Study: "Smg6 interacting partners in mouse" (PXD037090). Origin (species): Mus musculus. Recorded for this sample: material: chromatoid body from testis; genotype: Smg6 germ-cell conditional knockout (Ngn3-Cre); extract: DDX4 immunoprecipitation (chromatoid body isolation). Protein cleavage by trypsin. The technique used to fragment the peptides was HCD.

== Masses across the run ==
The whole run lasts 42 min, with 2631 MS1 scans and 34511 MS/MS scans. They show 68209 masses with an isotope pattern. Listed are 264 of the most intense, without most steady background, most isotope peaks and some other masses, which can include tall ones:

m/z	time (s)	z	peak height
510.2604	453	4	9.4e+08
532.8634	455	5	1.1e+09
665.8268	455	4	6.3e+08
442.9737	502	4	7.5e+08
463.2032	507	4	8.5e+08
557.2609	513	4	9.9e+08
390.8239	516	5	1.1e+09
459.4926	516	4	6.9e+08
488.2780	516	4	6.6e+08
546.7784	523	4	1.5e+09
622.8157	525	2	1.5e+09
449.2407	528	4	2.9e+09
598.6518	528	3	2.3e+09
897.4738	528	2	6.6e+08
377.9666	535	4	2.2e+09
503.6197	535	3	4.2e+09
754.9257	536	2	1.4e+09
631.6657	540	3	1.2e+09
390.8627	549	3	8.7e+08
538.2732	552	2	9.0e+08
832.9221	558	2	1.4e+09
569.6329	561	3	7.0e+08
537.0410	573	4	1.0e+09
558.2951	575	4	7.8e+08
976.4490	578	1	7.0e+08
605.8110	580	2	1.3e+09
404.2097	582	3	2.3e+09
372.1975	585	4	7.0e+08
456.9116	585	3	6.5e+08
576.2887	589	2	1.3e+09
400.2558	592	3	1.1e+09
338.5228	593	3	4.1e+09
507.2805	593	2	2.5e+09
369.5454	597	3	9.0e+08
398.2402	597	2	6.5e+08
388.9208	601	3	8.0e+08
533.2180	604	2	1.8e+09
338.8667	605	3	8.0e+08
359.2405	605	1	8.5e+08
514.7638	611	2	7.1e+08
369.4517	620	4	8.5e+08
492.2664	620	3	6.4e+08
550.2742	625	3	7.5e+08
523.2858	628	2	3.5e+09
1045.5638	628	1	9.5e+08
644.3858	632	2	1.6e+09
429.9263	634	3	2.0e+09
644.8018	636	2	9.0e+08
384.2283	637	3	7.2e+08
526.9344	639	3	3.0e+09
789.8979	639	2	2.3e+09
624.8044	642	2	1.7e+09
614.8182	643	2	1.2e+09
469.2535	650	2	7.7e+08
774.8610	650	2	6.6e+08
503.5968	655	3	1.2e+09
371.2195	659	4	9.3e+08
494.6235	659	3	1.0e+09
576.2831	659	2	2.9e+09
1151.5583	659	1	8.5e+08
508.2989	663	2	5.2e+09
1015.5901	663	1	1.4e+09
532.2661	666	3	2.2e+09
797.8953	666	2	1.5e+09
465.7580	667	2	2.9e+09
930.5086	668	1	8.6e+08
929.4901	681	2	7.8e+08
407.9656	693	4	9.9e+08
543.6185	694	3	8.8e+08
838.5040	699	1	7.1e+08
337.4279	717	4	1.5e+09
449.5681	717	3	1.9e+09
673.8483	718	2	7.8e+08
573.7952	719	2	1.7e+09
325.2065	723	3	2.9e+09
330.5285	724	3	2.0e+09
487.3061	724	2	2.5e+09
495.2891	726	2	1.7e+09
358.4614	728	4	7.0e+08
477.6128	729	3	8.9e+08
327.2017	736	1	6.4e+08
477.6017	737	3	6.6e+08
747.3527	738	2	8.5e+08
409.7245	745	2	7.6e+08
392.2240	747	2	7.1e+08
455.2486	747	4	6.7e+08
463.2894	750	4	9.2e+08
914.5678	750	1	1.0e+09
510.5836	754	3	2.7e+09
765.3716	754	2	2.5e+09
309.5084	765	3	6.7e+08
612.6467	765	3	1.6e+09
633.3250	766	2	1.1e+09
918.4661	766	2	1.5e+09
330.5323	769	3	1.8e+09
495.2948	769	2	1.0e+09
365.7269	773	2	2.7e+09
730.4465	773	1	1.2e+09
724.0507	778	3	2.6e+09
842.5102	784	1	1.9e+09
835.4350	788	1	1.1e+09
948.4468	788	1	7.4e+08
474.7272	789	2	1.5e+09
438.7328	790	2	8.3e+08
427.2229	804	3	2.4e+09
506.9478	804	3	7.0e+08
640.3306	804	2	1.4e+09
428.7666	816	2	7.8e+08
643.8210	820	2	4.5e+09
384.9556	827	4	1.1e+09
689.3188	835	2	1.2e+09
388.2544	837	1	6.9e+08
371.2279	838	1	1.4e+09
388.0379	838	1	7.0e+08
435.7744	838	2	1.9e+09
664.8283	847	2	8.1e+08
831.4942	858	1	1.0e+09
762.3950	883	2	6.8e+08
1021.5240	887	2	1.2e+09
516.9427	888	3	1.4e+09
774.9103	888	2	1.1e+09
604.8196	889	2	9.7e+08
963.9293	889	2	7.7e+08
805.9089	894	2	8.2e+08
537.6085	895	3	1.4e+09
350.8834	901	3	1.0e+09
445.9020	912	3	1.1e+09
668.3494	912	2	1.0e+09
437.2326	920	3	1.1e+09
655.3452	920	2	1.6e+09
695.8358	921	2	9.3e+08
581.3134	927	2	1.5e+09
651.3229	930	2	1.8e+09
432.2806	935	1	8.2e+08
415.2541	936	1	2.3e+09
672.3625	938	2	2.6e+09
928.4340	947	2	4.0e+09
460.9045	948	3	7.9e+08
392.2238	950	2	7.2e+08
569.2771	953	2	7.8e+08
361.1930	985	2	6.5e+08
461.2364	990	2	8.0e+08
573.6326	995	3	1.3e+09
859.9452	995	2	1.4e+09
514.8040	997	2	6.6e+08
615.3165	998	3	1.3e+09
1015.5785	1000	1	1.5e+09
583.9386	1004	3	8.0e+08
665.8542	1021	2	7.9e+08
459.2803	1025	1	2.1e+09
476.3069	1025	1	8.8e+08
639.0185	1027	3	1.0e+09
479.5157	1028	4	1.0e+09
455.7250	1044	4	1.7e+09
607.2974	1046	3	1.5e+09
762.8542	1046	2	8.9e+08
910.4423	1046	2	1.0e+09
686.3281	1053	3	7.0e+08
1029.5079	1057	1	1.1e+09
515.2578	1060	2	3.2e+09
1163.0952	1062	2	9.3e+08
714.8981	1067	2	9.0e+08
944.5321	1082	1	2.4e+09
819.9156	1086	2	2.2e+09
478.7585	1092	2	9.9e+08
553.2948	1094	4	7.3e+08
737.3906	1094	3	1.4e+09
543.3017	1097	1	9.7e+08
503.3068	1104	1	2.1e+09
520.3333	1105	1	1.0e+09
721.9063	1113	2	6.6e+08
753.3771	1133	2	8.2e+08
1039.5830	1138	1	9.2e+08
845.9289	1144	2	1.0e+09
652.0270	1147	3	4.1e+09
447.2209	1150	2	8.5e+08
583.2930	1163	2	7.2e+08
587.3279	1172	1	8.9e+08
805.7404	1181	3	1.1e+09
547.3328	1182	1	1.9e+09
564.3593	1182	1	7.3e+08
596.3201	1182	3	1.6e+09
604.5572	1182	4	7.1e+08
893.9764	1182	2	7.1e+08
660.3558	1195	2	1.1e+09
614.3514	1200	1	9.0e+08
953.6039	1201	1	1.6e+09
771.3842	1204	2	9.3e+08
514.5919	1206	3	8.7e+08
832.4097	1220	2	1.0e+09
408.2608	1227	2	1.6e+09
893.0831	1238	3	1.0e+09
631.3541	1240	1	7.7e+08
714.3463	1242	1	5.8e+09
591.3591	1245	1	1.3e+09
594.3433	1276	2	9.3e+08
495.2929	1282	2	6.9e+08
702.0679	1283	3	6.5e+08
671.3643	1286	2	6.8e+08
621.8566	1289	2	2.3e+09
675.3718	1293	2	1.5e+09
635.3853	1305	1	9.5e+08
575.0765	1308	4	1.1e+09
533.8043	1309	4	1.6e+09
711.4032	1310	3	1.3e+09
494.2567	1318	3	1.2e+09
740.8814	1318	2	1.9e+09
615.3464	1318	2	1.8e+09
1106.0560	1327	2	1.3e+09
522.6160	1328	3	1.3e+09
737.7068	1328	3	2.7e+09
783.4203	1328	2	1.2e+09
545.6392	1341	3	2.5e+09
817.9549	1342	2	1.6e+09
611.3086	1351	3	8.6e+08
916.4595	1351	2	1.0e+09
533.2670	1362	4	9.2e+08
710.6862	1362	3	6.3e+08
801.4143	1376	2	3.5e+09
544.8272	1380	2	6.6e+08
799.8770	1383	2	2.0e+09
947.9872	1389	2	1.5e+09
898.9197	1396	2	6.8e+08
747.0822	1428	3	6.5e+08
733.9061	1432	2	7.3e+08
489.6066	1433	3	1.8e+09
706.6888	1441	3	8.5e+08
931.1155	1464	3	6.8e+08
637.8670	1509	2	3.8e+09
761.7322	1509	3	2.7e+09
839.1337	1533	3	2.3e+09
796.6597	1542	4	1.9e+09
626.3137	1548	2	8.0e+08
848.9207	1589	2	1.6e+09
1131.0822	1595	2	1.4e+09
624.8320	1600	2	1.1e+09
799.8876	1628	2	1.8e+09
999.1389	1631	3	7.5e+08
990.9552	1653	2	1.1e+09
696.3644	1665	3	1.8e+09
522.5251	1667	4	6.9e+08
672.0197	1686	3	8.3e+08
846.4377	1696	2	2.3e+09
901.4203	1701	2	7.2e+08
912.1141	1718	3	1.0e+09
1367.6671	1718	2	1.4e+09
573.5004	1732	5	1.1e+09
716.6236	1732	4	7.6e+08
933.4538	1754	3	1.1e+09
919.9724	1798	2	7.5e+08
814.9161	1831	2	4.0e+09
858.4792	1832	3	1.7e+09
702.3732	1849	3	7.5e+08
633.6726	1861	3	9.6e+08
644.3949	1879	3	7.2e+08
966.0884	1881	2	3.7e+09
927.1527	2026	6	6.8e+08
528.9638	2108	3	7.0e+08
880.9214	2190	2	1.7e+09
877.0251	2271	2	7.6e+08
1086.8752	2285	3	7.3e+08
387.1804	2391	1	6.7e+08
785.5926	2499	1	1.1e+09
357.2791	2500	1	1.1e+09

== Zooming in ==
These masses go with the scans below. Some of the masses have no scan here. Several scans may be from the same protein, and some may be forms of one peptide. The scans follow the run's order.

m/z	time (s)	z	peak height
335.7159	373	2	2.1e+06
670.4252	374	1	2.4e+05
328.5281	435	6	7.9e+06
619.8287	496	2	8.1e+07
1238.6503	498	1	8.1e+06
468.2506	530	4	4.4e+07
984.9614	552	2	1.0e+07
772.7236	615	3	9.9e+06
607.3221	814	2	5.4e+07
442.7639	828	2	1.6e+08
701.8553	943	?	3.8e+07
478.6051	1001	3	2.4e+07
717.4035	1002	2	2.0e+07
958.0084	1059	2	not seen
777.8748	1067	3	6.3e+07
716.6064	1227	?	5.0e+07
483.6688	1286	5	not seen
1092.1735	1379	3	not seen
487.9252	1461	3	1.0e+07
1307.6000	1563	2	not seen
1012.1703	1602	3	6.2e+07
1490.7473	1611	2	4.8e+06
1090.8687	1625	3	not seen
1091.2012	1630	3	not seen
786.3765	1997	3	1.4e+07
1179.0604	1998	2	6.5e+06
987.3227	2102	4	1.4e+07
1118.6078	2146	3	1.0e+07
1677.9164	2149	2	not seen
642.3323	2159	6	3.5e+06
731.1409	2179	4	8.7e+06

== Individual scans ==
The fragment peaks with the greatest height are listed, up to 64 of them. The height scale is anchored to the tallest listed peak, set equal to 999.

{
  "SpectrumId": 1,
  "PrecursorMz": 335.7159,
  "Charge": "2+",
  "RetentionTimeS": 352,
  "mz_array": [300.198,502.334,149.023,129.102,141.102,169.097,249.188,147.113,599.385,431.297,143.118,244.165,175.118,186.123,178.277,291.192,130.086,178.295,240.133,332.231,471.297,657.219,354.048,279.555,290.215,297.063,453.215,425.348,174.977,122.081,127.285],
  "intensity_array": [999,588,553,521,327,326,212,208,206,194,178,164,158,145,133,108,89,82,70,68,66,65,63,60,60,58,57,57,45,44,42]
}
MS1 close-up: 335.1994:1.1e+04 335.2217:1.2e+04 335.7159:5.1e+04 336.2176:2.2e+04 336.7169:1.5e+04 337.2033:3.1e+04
Peptide: APAVGKK (probable, 95%)
Explained peaks:
147.113 y1
332.231 y3
431.297 y4
502.334 y5
599.385 y6
300.198 y6++
169.097 b2
240.133 b3
129.102 y1-H2O
130.086 y1-NH3
141.102 a2
186.123 internal-GK

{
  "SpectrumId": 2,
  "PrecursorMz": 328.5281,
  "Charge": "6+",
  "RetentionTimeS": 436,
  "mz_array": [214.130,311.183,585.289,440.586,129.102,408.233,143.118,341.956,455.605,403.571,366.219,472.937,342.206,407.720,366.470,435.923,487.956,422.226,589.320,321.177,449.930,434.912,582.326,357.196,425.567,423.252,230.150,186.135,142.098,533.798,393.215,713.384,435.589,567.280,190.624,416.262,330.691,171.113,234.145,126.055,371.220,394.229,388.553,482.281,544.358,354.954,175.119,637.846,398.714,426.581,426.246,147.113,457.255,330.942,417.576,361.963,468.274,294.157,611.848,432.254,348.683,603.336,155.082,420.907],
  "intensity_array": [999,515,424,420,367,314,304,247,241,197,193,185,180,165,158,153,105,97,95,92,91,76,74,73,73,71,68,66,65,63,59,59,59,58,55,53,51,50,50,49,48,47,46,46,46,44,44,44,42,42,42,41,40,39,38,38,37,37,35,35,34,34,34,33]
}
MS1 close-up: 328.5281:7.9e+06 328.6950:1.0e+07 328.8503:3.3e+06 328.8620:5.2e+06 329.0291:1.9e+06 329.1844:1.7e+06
Peptide: none found

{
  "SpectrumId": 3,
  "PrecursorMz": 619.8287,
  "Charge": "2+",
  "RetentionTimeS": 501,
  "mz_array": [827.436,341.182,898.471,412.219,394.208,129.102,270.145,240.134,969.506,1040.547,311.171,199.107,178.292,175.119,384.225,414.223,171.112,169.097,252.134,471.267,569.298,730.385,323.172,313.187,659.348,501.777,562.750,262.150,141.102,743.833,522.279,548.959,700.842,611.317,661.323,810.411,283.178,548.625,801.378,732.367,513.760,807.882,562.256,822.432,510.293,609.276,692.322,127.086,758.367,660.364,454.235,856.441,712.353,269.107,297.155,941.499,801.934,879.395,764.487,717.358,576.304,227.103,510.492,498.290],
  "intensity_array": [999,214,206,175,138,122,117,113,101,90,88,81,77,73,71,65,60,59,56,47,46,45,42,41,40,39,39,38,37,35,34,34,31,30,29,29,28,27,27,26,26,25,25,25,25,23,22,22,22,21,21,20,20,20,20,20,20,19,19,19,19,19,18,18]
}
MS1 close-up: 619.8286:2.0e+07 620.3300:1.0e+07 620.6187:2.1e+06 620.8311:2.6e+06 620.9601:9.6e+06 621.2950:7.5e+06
Peptide: TPAAAPASTPAQR (confident, 99%)
Explained peaks:
175.119 y1
471.267 y4
659.348 y6
730.385 y7
827.436 y8
414.223 y8++
898.471 y9
969.506 y10
1040.547 y11
569.298 y12++
199.107 b2
270.145 b3
341.182 b4
412.219 b5
810.411 y8-NH3
252.134 b3-H2O
323.172 b4-H2O
394.208 b5-H2O
171.112 a2
313.187 a4
384.225 a5
611.317 precursor-NH3++
141.102 internal-PA-CO
169.097 internal-PA
240.134 internal-PAA
297.155 internal-PAQ
311.171 internal-PAAA

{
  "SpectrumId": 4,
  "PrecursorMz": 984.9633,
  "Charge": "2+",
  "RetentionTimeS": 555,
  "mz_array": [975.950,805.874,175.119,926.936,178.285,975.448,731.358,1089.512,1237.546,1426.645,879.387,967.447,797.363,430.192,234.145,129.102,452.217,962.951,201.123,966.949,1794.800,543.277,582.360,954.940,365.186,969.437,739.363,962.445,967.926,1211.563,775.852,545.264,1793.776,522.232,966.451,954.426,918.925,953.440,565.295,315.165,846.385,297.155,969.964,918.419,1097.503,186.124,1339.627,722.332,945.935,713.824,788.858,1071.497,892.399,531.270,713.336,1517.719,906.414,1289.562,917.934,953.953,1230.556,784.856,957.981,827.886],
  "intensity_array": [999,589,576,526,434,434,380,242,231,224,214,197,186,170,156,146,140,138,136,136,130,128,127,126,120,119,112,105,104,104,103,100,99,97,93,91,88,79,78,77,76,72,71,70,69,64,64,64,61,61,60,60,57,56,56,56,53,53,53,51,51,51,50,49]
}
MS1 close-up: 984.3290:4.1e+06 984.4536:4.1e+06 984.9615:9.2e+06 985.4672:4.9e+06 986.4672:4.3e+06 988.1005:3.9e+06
Peptide: GKEDISQNKDDSSLSMSK (confident, 99%)
Explained peaks:
234.145 y2
365.186 y3
452.217 y4
565.295 y5
739.363 y7
969.437 y9
1097.503 y10
1211.563 y11
1339.627 y12
1426.645 y13
713.824 y13++
827.886 y15++
892.399 y16++
186.124 b2
315.165 b3
430.192 b4
543.277 b5
1230.556 b11
1517.719 b14
129.102 y1-H2O
722.332 y7-NH3
297.155 b3-H2O
975.950 precursor-H2O++

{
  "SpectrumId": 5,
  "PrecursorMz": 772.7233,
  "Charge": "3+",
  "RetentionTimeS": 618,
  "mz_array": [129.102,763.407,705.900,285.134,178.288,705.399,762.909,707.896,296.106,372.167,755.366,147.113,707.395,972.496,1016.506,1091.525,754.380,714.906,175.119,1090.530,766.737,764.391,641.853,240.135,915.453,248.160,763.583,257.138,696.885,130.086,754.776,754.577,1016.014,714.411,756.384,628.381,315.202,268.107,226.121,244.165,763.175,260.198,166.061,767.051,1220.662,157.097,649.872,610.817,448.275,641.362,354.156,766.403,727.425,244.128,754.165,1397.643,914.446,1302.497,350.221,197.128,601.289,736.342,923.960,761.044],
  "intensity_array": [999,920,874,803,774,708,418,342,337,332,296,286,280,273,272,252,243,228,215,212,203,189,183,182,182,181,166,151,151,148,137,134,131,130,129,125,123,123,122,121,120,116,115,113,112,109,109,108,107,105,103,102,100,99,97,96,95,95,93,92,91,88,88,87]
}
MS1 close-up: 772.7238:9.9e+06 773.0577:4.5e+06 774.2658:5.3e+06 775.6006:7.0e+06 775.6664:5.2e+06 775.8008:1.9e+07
Peptide: FHSPPDKDEAEATSQKVTVTK as its M+1 isotope (probable, 90%)
Explained peaks:
147.113 y1
248.160 y2
448.275 y4
923.960 y17++
972.496 y18++
1016.014 y19++
285.134 b2
372.167 b3
129.102 y1-H2O
130.086 y1-NH3
915.453 y17-NH3++
354.156 b3-H2O
257.138 a2

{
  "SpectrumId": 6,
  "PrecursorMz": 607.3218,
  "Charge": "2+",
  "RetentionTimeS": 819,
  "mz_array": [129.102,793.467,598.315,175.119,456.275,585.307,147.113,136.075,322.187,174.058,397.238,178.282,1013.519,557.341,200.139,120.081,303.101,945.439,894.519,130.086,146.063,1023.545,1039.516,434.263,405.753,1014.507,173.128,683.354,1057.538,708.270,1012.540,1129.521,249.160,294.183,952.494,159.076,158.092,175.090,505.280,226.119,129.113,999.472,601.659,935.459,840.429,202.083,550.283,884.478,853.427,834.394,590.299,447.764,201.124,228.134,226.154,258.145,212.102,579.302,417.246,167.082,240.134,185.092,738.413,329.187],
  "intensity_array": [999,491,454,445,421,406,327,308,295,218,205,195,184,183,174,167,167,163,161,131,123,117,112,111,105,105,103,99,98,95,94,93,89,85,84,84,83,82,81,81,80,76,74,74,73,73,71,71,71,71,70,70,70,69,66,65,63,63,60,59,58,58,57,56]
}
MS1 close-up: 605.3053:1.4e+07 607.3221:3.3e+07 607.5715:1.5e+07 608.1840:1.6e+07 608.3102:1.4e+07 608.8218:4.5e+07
Peptide: [Acetyl]-METPRPVVSR (confident, 99%)
Explained peaks:
175.119 y1
557.341 y5
405.753 y7++
456.275 y8++
174.058 b1
303.101 b2
853.427 b7
952.494 b8
1039.516 b9
158.092 y1-NH3
793.467 y7-NH3
397.238 y7-NH3++
894.519 y8-NH3
447.764 y8-NH3++
1023.545 y9-NH3
935.459 b8-NH3
146.063 a1
598.315 precursor-H2O++
129.113 immonium R

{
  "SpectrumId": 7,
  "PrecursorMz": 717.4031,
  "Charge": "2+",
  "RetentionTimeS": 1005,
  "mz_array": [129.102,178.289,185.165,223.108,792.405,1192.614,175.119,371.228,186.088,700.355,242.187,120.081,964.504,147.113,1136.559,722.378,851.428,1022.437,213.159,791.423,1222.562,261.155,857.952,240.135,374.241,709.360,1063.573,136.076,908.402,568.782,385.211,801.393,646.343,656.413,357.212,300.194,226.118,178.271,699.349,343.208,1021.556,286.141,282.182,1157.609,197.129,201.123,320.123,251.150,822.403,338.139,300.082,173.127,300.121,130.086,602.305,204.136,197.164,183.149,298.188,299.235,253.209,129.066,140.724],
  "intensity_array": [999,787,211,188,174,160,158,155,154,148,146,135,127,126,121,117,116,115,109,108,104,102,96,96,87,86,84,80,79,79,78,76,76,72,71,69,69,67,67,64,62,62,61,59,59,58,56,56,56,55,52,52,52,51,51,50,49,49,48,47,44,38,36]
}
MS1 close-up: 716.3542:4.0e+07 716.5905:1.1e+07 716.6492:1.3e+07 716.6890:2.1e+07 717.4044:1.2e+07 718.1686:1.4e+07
Peptide: LKEVLEYNALGGK (confident, 99%)
Explained peaks:
147.113 y1
204.136 y2
261.155 y3
374.241 y4
722.378 y7
851.428 y8
964.504 y9
1063.573 y10
1192.614 y11
242.187 b2
371.228 b3
129.102 y1-H2O
130.086 y1-NH3
357.212 y4-NH3
136.076 immonium Y

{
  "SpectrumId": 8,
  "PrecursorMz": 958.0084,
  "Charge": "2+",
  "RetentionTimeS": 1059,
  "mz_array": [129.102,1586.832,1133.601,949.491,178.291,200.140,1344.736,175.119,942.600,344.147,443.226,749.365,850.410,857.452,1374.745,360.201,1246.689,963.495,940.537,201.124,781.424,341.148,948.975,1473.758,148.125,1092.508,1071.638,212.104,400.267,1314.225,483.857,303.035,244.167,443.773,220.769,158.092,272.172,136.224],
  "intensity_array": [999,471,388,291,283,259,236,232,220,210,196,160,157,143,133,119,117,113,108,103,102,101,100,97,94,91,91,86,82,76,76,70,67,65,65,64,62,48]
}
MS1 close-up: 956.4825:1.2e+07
Peptide: unidentified
Some peaks fit a peptide that may have been co-isolated: AGAKPDQIGIITPYEGQR (2+), giving y1 175.119, y3 360.201, b8 781.424, y7 850.410, y8 963.495, y10 1133.601, y12 1374.745

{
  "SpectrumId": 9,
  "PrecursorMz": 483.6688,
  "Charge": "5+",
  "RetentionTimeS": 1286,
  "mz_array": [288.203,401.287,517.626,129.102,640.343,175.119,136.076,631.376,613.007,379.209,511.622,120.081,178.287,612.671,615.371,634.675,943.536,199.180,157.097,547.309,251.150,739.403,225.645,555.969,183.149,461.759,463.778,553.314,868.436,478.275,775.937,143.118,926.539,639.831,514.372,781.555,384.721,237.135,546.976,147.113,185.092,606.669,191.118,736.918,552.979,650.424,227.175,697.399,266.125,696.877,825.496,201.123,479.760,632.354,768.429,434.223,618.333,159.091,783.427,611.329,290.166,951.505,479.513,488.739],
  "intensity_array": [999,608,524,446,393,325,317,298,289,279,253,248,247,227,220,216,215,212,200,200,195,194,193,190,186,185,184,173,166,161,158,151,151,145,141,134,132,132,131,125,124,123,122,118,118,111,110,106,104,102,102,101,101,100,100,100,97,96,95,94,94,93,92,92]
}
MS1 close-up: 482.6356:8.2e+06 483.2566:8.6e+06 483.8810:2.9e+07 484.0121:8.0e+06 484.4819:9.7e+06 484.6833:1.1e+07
Peptide: IHQVTGLDPERLSSLHTLELR (confident, 99%)
Explained peaks:
175.119 y1
288.203 y2
631.376 y5
768.429 y6
384.721 y6++
775.937 y13++
517.626 y13+++
555.969 y14+++
612.671 y16+++
251.150 b2
379.209 b3
478.275 b4
290.166 b5++
618.333 b6-H2O
613.007 y16+++ 13C

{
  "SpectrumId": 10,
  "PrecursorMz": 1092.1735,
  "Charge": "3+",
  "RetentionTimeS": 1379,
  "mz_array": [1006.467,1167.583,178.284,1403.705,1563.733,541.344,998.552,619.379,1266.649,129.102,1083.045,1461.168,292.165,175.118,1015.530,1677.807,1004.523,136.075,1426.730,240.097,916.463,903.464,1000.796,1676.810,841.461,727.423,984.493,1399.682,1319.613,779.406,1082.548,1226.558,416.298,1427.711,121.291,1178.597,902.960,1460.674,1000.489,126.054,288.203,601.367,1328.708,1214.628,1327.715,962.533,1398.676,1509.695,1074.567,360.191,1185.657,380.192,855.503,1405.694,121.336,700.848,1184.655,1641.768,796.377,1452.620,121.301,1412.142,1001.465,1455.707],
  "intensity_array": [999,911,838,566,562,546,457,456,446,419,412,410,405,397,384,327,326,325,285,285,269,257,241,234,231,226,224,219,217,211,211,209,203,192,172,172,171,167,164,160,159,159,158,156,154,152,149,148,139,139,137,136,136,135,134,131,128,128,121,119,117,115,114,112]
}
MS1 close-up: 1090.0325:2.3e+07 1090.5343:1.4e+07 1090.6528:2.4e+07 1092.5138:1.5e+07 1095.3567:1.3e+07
Peptide: [Acetyl]-TNPPGQSVSANTVAESHEGEFGC[Carbamidomethyl]TLMDLRK (possible, 60%)
Explained peaks:
416.298 y3
1226.558 y22++
1319.613 y24++
1412.142 y26++
1460.674 y27++
1006.467 y28+++
129.102 y1-H2O
240.097 b2-H2O
1461.168 y27++ 13C

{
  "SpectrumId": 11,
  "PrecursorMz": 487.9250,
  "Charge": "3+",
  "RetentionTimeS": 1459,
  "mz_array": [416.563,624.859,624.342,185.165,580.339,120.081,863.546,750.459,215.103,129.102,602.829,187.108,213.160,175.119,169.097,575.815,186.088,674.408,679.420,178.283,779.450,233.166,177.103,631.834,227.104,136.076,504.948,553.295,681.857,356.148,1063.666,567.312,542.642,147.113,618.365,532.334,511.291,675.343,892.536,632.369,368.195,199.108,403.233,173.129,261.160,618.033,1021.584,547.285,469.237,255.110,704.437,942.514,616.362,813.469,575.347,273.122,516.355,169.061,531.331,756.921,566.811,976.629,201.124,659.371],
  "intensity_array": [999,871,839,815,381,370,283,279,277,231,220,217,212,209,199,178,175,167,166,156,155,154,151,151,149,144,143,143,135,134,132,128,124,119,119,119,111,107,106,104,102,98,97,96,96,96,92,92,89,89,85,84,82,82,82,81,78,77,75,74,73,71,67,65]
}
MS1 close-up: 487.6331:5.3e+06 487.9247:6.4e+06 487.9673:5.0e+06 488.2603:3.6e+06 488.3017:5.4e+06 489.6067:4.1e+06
Peptide: VDPEELFTKLDR (confident, 99%)
Explained peaks:
175.119 y1
403.233 y3
531.331 y4
779.450 y6
892.536 y7
1021.584 y8
511.291 y8++
575.815 y9++
624.342 y10++
416.563 y10+++
681.857 y11++
215.103 b2
273.122 y2-NH3
566.811 y9-H2O++
187.108 a2
356.148 internal-PEE
469.237 internal-PEEL
120.081 immonium F

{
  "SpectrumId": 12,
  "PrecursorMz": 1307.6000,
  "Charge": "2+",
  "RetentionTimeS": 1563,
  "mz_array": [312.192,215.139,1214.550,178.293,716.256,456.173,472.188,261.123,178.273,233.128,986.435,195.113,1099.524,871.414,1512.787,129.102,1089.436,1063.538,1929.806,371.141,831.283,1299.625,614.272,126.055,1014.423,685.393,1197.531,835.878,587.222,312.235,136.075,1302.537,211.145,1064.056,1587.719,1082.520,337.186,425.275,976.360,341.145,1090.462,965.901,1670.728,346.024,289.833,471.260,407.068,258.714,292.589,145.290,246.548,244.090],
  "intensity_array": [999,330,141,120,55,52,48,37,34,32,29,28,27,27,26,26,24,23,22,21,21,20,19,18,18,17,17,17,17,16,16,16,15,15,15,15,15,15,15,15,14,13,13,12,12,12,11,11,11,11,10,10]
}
Peptide: LKEEQDQDLDPDQDMEPYLPPV (probable, 90%)
Explained peaks:
215.139 y2
312.192 y3
425.275 y4
685.393 y6
871.414 b7
986.435 b8
1099.524 b9
1214.550 b10
1929.806 b16
1197.531 b10-NH3
195.113 internal-PP
211.145 internal-LP
233.128 internal-PY-CO
244.090 internal-QD
261.123 internal-PY
341.145 internal-PDQ
456.173 internal-DPDQ
471.260 internal-PYLP
716.256 internal-PDQDME
136.075 immonium Y

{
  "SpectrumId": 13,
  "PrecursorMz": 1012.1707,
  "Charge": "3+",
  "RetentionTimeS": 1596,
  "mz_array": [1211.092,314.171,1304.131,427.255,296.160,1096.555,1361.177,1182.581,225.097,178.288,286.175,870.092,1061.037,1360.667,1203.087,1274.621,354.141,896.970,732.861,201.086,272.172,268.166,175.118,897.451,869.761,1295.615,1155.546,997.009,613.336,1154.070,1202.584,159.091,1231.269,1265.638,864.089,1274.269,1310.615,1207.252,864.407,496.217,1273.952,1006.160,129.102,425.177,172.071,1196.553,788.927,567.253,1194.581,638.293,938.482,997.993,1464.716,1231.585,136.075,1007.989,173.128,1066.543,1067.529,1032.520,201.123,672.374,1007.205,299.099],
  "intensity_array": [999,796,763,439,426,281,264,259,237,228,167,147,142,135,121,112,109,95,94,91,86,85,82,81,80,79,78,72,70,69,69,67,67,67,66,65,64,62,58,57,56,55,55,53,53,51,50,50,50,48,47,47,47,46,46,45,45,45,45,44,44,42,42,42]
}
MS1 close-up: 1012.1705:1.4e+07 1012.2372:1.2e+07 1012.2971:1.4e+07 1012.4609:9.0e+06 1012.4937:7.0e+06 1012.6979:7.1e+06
Peptide: unidentified

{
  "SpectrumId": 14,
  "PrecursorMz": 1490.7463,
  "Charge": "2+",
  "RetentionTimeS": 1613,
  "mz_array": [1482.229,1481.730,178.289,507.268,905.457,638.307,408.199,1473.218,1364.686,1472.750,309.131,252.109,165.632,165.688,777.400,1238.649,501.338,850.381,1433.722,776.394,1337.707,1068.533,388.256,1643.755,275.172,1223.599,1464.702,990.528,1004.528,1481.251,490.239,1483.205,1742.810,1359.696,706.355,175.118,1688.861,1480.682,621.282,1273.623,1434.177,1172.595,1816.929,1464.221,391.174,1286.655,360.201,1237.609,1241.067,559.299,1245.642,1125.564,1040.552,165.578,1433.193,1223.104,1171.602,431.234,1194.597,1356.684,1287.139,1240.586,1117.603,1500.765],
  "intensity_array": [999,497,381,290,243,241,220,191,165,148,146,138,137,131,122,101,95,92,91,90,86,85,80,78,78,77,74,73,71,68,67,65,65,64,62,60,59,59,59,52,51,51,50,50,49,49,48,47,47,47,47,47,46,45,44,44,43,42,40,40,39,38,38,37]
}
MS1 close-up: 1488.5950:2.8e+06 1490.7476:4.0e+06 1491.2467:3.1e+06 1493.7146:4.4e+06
Peptide: IGTYTGPLQHGIVYSGGSSDTIC[Carbamidomethyl]DLLGAK (confident, 99%)
Explained peaks:
275.172 y3
388.256 y4
501.338 y5
776.394 y7
990.528 y9
1480.682 y15
1643.755 y16
1742.810 y17
1194.597 y23++
1223.104 y24++
1273.623 y25++
1434.177 y28++
1068.533 b10
1125.564 b11
1238.649 b12
1337.707 b13
1500.765 b14
1240.586 b24++
1040.552 a10
1481.730 precursor-H2O++
1482.229 precursor-NH3++
1223.599 y24++ 13C
Further peaks fit a co-eluting peptide: NHGVVMPDANKENTLNQLVGAAFGAAGQR (2+), giving y1 175.118, b2 252.109, b3 309.131, b4 408.199, y4 431.234, b5 507.268, b6 638.307, y7 706.355, y8 777.400, b8 850.381, y10 905.457, y11 1004.528, y12 1117.603, y18 1816.929

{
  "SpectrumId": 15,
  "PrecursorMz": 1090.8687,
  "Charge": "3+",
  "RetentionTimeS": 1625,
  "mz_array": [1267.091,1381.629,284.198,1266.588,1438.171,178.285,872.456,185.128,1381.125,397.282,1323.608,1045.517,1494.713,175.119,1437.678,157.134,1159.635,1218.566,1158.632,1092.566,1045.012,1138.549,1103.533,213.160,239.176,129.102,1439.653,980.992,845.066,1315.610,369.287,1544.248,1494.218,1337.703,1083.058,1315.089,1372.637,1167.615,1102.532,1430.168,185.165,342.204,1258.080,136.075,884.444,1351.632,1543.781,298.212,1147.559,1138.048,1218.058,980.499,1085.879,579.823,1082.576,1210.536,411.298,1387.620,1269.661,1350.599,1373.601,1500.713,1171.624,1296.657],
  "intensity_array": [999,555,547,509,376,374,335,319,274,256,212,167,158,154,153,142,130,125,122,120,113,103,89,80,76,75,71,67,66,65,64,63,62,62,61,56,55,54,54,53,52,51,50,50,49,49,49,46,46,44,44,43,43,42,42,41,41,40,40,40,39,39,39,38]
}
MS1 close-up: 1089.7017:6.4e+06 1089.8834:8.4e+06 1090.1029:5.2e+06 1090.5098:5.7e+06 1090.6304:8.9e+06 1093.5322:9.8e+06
Peptide: ALVLLDNPC[Carbamidomethyl]ADETDYRQEALVQMAHLER (confident, 99%)
Explained peaks:
175.119 y1
884.444 y7
1167.615 y10
1296.657 y11
872.456 y14++
980.499 y16++
1045.012 y17++
1102.532 y18++
1138.048 y19++
1218.058 y20++
1266.588 y21++
1381.125 y23++
1437.678 y24++
1494.218 y25++
185.128 b2
284.198 b3
397.282 b4
1258.080 y21-NH3++
1315.089 y22-NH3++
157.134 a2
369.287 a4
185.165 internal-LV-CO
213.160 internal-LV
342.204 internal-LLD
136.075 immonium Y
1045.517 y17++ 13C
1138.549 y19++ 13C
1267.091 y21++ 13C
1381.629 y23++ 13C
1438.171 y24++ 13C
1494.713 y25++ 13C

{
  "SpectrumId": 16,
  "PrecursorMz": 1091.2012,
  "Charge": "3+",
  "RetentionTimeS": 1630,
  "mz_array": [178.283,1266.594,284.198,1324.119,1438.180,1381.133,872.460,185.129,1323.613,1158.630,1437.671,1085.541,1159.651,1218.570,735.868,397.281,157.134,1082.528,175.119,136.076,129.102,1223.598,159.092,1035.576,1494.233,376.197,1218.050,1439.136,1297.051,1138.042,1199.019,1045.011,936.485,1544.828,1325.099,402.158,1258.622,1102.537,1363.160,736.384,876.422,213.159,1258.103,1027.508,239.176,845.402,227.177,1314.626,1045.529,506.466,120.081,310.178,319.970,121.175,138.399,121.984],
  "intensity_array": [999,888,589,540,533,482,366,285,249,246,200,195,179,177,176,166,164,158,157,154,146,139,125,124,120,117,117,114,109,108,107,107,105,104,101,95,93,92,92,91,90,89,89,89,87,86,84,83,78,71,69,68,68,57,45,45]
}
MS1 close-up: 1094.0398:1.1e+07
Peptide: ALVLLDNPC[Carbamidomethyl]ADETDYRQEALVQMAHLER as its M+1 isotope (probable, 90%)
Explained peaks:
175.119 y1
872.460 y14++
1045.011 y17++
1102.537 y18++
1138.042 y19++
1218.050 y20++
1266.594 y21++
1381.133 y23++
1437.671 y24++
1494.233 y25++
185.129 b2
284.198 b3
397.281 b4
1258.103 b22++
1323.613 b23++
1314.626 b23-H2O++
157.134 a2
213.159 internal-LV
227.177 internal-LL
136.076 immonium Y
1324.119 b23++ 13C
1438.180 y24++ 13C

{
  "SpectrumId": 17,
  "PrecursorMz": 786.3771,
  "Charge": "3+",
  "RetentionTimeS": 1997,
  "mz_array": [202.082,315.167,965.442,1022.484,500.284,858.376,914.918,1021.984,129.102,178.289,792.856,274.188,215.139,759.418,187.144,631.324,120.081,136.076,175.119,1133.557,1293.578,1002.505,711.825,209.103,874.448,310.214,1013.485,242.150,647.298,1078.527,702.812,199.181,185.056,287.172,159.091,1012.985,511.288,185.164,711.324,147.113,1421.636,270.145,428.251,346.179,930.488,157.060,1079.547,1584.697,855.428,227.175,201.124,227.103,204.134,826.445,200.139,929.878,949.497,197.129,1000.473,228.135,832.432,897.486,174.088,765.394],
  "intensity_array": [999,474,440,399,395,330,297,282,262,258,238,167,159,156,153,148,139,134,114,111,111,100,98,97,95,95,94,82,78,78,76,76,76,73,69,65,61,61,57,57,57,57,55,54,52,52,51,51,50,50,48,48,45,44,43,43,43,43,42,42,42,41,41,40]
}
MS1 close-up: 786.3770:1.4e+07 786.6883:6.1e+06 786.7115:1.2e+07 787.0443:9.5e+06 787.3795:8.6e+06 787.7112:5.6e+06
Peptide: SNILTLMYQC[Carbamidomethyl]MQDKMPEVR (confident, 99%)
Explained peaks:
175.119 y1
274.188 y2
500.284 y4
631.324 y5
759.418 y6
874.448 y7
1002.505 y8
1133.557 y9
1293.578 y10
647.298 y10++
1421.636 y11
711.324 y11++
1584.697 y12
792.856 y12++
858.376 y13++
914.918 y14++
965.442 y15++
1021.984 y16++
1078.527 y17++
202.082 b2
315.167 b3
428.251 b4
702.812 y11-NH3++
1012.985 y16-H2O++
185.056 b2-NH3
511.288 b5-H2O
174.088 a2
287.172 a3
187.144 internal-LT-CO
197.129 internal-LT-H2O
199.181 internal-IL-CO
200.139 internal-NI-CO
215.139 internal-LT
227.103 internal-PE
227.175 internal-IL
228.135 internal-NI
346.179 internal-TLM
136.076 immonium Y
711.825 y11++ 13C
1013.485 y16-H2O++ 13C
1022.484 y16++ 13C

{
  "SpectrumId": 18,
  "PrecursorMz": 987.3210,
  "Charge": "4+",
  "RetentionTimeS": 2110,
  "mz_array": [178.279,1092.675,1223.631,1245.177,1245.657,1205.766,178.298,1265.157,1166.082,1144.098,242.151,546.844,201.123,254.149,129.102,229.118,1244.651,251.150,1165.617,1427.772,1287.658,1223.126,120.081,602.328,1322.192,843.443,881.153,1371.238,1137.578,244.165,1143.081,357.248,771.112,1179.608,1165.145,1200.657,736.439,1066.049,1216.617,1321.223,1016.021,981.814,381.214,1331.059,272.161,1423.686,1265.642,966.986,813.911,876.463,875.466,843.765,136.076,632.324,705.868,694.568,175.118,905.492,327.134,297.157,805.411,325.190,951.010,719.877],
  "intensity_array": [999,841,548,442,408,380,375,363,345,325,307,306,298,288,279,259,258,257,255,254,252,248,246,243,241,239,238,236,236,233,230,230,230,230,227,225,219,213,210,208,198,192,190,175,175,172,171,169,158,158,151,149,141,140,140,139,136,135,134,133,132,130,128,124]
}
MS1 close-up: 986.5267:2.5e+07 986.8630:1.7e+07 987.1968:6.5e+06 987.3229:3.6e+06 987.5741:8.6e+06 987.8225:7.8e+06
Peptide: HLQLAIRNDEELN[Deamidated]KLLGGVTIAQGGVLPNIQAVLLPK (unlikely, 20%) / HLQLAIRN[Deamidated]DEELNKLLGGVTIAQGGVLPNIQAVLLPK (unlikely, 10%) / HLQ[Deamidated]LAIRNDEELNKLLGGVTIAQGGVLPNIQAVLLPK (unlikely, 5%)
Localization is not certain.
Explained peaks for the first candidate:
244.165 y2
357.248 y3
1092.675 y10
546.844 y10++
1205.766 y11
251.150 b2
1165.145 b21++
1200.657 b22++
1371.238 b26++
1427.772 b27++
129.102 y1-H2O

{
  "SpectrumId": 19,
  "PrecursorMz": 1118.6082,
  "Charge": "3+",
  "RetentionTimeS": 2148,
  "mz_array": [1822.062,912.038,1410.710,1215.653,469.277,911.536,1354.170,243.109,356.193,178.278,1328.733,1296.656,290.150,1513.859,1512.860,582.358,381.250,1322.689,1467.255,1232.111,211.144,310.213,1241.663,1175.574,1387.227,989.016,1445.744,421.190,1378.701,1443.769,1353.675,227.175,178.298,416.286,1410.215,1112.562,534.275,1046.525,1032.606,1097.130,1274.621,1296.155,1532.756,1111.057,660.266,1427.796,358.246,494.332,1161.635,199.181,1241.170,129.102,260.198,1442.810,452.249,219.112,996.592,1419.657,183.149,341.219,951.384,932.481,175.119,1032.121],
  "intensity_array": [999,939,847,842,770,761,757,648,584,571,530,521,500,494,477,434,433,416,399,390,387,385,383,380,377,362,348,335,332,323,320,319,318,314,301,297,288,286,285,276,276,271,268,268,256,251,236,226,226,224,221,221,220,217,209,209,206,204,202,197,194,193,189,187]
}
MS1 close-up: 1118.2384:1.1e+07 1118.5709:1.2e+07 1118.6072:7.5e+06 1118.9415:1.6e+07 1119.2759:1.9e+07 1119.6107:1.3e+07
Peptide: LLNQLQYC[Carbamidomethyl]EEAGIPLVAIIGEQELKDGVIK (confident, 99%)
Explained peaks:
260.198 y2
416.286 y4
1215.653 y11
1328.733 y12
1512.860 y14
1822.062 y17
911.536 y17++
996.592 y19++
1032.121 y20++
1241.170 y23++
1322.689 y24++
227.175 b2
341.219 b3
469.277 b4
582.358 b5
1419.657 b12
1532.756 b13
129.102 y1-H2O
452.249 b4-NH3
199.181 a2
310.213 internal-PLV
356.193 internal-LNQ
381.250 internal-GIPL
494.332 internal-PLVAI
912.038 y17++ 13C
1241.663 y23++ 13C
1513.859 y14 13C

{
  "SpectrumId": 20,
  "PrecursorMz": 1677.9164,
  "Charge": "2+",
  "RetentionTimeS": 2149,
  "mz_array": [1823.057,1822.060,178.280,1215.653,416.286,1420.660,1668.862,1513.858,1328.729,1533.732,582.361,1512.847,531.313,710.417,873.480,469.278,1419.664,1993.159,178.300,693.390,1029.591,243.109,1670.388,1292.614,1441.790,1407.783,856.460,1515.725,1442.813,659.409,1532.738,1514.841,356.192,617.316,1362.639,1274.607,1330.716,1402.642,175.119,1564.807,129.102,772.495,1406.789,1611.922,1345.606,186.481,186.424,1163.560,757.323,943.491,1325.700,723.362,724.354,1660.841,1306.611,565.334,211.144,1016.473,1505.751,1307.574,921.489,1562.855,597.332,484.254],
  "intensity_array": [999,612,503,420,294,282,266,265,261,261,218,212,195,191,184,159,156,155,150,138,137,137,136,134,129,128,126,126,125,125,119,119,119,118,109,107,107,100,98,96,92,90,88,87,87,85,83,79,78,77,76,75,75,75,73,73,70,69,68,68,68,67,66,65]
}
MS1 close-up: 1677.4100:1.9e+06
Peptide: LLNQLQYC[Carbamidomethyl]EEAGIPLVAIIGEQELKDGVIK as its M+1 isotope (probable, 90%)
Explained peaks:
416.286 y4
531.313 y5
659.409 y6
772.495 y7
1029.591 y9
1215.653 y11
1328.729 y12
1512.847 y14
1611.922 y15
1822.060 y17
469.278 b4
582.361 b5
710.417 b6
873.480 b7
1362.639 b11
1419.664 b12
1532.738 b13
129.102 y1-H2O
565.334 b5-NH3
693.390 b6-NH3
856.460 b7-NH3
1016.473 b8-NH3
1345.606 b11-NH3
1402.642 b12-NH3
1515.725 b13-NH3
211.144 internal-IP
243.109 internal-NQ
356.192 internal-LNQ
1420.660 b12 13C
1513.858 y14 13C
1533.732 b13 13C
1823.057 y17 13C

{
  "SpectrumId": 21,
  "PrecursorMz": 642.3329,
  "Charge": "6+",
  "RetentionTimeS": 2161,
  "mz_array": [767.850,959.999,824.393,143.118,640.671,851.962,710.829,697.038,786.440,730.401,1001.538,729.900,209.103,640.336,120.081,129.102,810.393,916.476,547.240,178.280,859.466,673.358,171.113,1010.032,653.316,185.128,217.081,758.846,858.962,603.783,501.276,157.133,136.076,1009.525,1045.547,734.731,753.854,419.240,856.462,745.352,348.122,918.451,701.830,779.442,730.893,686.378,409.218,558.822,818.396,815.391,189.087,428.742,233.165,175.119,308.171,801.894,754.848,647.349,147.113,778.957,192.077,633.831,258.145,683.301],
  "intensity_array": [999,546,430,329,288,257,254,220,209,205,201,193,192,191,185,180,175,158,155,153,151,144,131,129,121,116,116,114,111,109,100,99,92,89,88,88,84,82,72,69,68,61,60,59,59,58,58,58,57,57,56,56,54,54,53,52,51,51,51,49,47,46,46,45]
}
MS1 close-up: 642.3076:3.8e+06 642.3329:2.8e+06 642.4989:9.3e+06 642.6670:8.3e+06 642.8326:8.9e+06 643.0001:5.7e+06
Peptide: IGHTGMETEHIVDNILAVSEMLSEKLPEKWQSVK (confident, 99%)
Explained peaks:
147.113 y1
647.349 y5
1001.538 y8
501.276 y8++
686.378 y11++
729.900 y12++
786.440 y13++
851.962 y14++
916.476 y15++
959.999 y16++
640.336 y16+++
1009.525 y17++
673.358 y17+++
697.038 y18+++
734.731 y19+++
171.113 b2
308.171 b3
409.218 b4
547.240 b10++
603.783 b11++
653.316 b12++
710.829 b13++
767.850 b14++
824.393 b15++
129.102 y1-H2O
701.830 b13-H2O++
758.846 b14-H2O++
815.391 b15-H2O++
143.118 a2
157.133 internal-LA-CO
185.128 internal-LA
189.087 internal-SE-CO
217.081 internal-SE
258.145 internal-EK
348.122 internal-SEM
640.671 y16+++ 13C
730.401 y12++ 13C
1010.032 y17++ 13C

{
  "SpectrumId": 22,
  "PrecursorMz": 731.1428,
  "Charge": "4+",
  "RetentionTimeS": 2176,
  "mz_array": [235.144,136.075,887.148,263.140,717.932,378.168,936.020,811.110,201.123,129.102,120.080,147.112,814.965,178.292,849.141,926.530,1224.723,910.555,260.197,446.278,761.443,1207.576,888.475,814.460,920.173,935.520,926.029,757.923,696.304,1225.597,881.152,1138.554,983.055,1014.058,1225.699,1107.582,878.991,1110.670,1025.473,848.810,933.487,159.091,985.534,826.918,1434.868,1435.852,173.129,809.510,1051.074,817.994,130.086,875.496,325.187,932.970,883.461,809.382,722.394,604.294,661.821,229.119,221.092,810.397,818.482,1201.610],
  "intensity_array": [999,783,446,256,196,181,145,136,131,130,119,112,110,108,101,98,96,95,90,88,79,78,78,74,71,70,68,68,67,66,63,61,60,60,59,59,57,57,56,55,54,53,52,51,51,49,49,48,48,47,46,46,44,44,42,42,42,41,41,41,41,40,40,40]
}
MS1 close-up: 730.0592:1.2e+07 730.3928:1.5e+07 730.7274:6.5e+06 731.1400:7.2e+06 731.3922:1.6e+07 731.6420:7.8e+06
Peptide: YVDISENHITDISPLNSLTHLLWLK (confident, 99%)
Explained peaks:
147.112 y1
260.197 y2
446.278 y3
809.510 y6
910.555 y7
1110.670 y9
1224.723 y10
1434.868 y12
717.932 y12++
761.443 y13++
817.994 y14++
875.496 y15++
926.029 y16++
811.110 y21+++
848.810 y22+++
887.148 y23+++
920.173 y24+++
263.140 b2
378.168 b3
129.102 y1-H2O
130.086 y1-NH3
235.144 a2
173.129 internal-IS-CO
201.123 internal-IS
229.119 internal-DI
325.187 internal-PLN
136.075 immonium Y
159.091 immonium W
849.141 y22+++ 13C
926.530 y16++ 13C

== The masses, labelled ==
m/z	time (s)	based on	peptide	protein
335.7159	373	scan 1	APAVGKK	H2ax
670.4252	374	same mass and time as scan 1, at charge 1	APAVGKK	H2ax
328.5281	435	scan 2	no label	-
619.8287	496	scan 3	TPAAAPASTPAQR	Xrcc1
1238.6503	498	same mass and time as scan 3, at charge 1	TPAAAPASTPAQR	Xrcc1
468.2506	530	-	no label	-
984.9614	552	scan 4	GKEDISQNKDDSSLSMSK	Osbpl8
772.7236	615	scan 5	FHSPPDKDEAEATSQKVTVTK as its M+1 isotope	Xrcc1
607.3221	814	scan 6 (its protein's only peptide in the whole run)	[Acetyl]-METPRPVVSR	Cklf (rests on one peptide)
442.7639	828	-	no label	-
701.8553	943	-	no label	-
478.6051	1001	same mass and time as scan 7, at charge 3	LKEVLEYNALGGK	Fdps
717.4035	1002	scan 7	LKEVLEYNALGGK	Fdps
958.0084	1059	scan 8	no label	-
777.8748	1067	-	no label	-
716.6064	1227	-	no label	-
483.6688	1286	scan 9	IHQVTGLDPERLSSLHTLELR	Lrrc23
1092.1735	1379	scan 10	[Acetyl]-TNPPGQSVSANTVAESHEGEFGC[Carbamidomethyl]TLMDLRK (uncertain)	Atp2b4, if the peptide is right
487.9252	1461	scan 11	VDPEELFTKLDR	Stk25
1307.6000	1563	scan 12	LKEEQDQDLDPDQDMEPYLPPV	Lrrc23
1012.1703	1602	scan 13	no label	-
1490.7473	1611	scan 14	IGTYTGPLQHGIVYSGGSSDTIC[Carbamidomethyl]DLLGAK	Nt5c2
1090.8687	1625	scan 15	ALVLLDNPC[Carbamidomethyl]ADETDYRQEALVQMAHLER	Lrrc23
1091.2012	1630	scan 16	ALVLLDNPC[Carbamidomethyl]ADETDYRQEALVQMAHLER as its M+1 isotope	Lrrc23
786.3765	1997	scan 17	SNILTLMYQC[Carbamidomethyl]MQDKMPEVR	Tnpo1
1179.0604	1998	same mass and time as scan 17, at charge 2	SNILTLMYQC[Carbamidomethyl]MQDKMPEVR	Tnpo1
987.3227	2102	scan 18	HLQLAIRNDEELN[Deamidated]KLLGGVTIAQGGVLPNIQAVLLPK (only a guess)	H2ax, if the peptide is right
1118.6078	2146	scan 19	LLNQLQYC[Carbamidomethyl]EEAGIPLVAIIGEQELKDGVIK	Hars1
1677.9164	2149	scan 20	LLNQLQYC[Carbamidomethyl]EEAGIPLVAIIGEQELKDGVIK as its M+1 isotope	Hars1
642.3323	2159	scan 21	IGHTGMETEHIVDNILAVSEMLSEKLPEKWQSVK	Rsl1d1
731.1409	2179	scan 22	YVDISENHITDISPLNSLTHLLWLK	Lrrc23

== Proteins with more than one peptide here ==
- Scans 3 and 5: 2 peptides of DNA repair protein XRCC1 (Xrcc1, Q60596). These scans cover residues 151-171 and 281-293 of its 631 residues.
- Scans 9, 12, 15, 16 and 22: 4 peptides of Leucine-rich repeat-containing protein 23 (Lrrc23, O35125). These scans cover residues 92-116, 164-184, 271-298 and 319-340 of its 340 residues.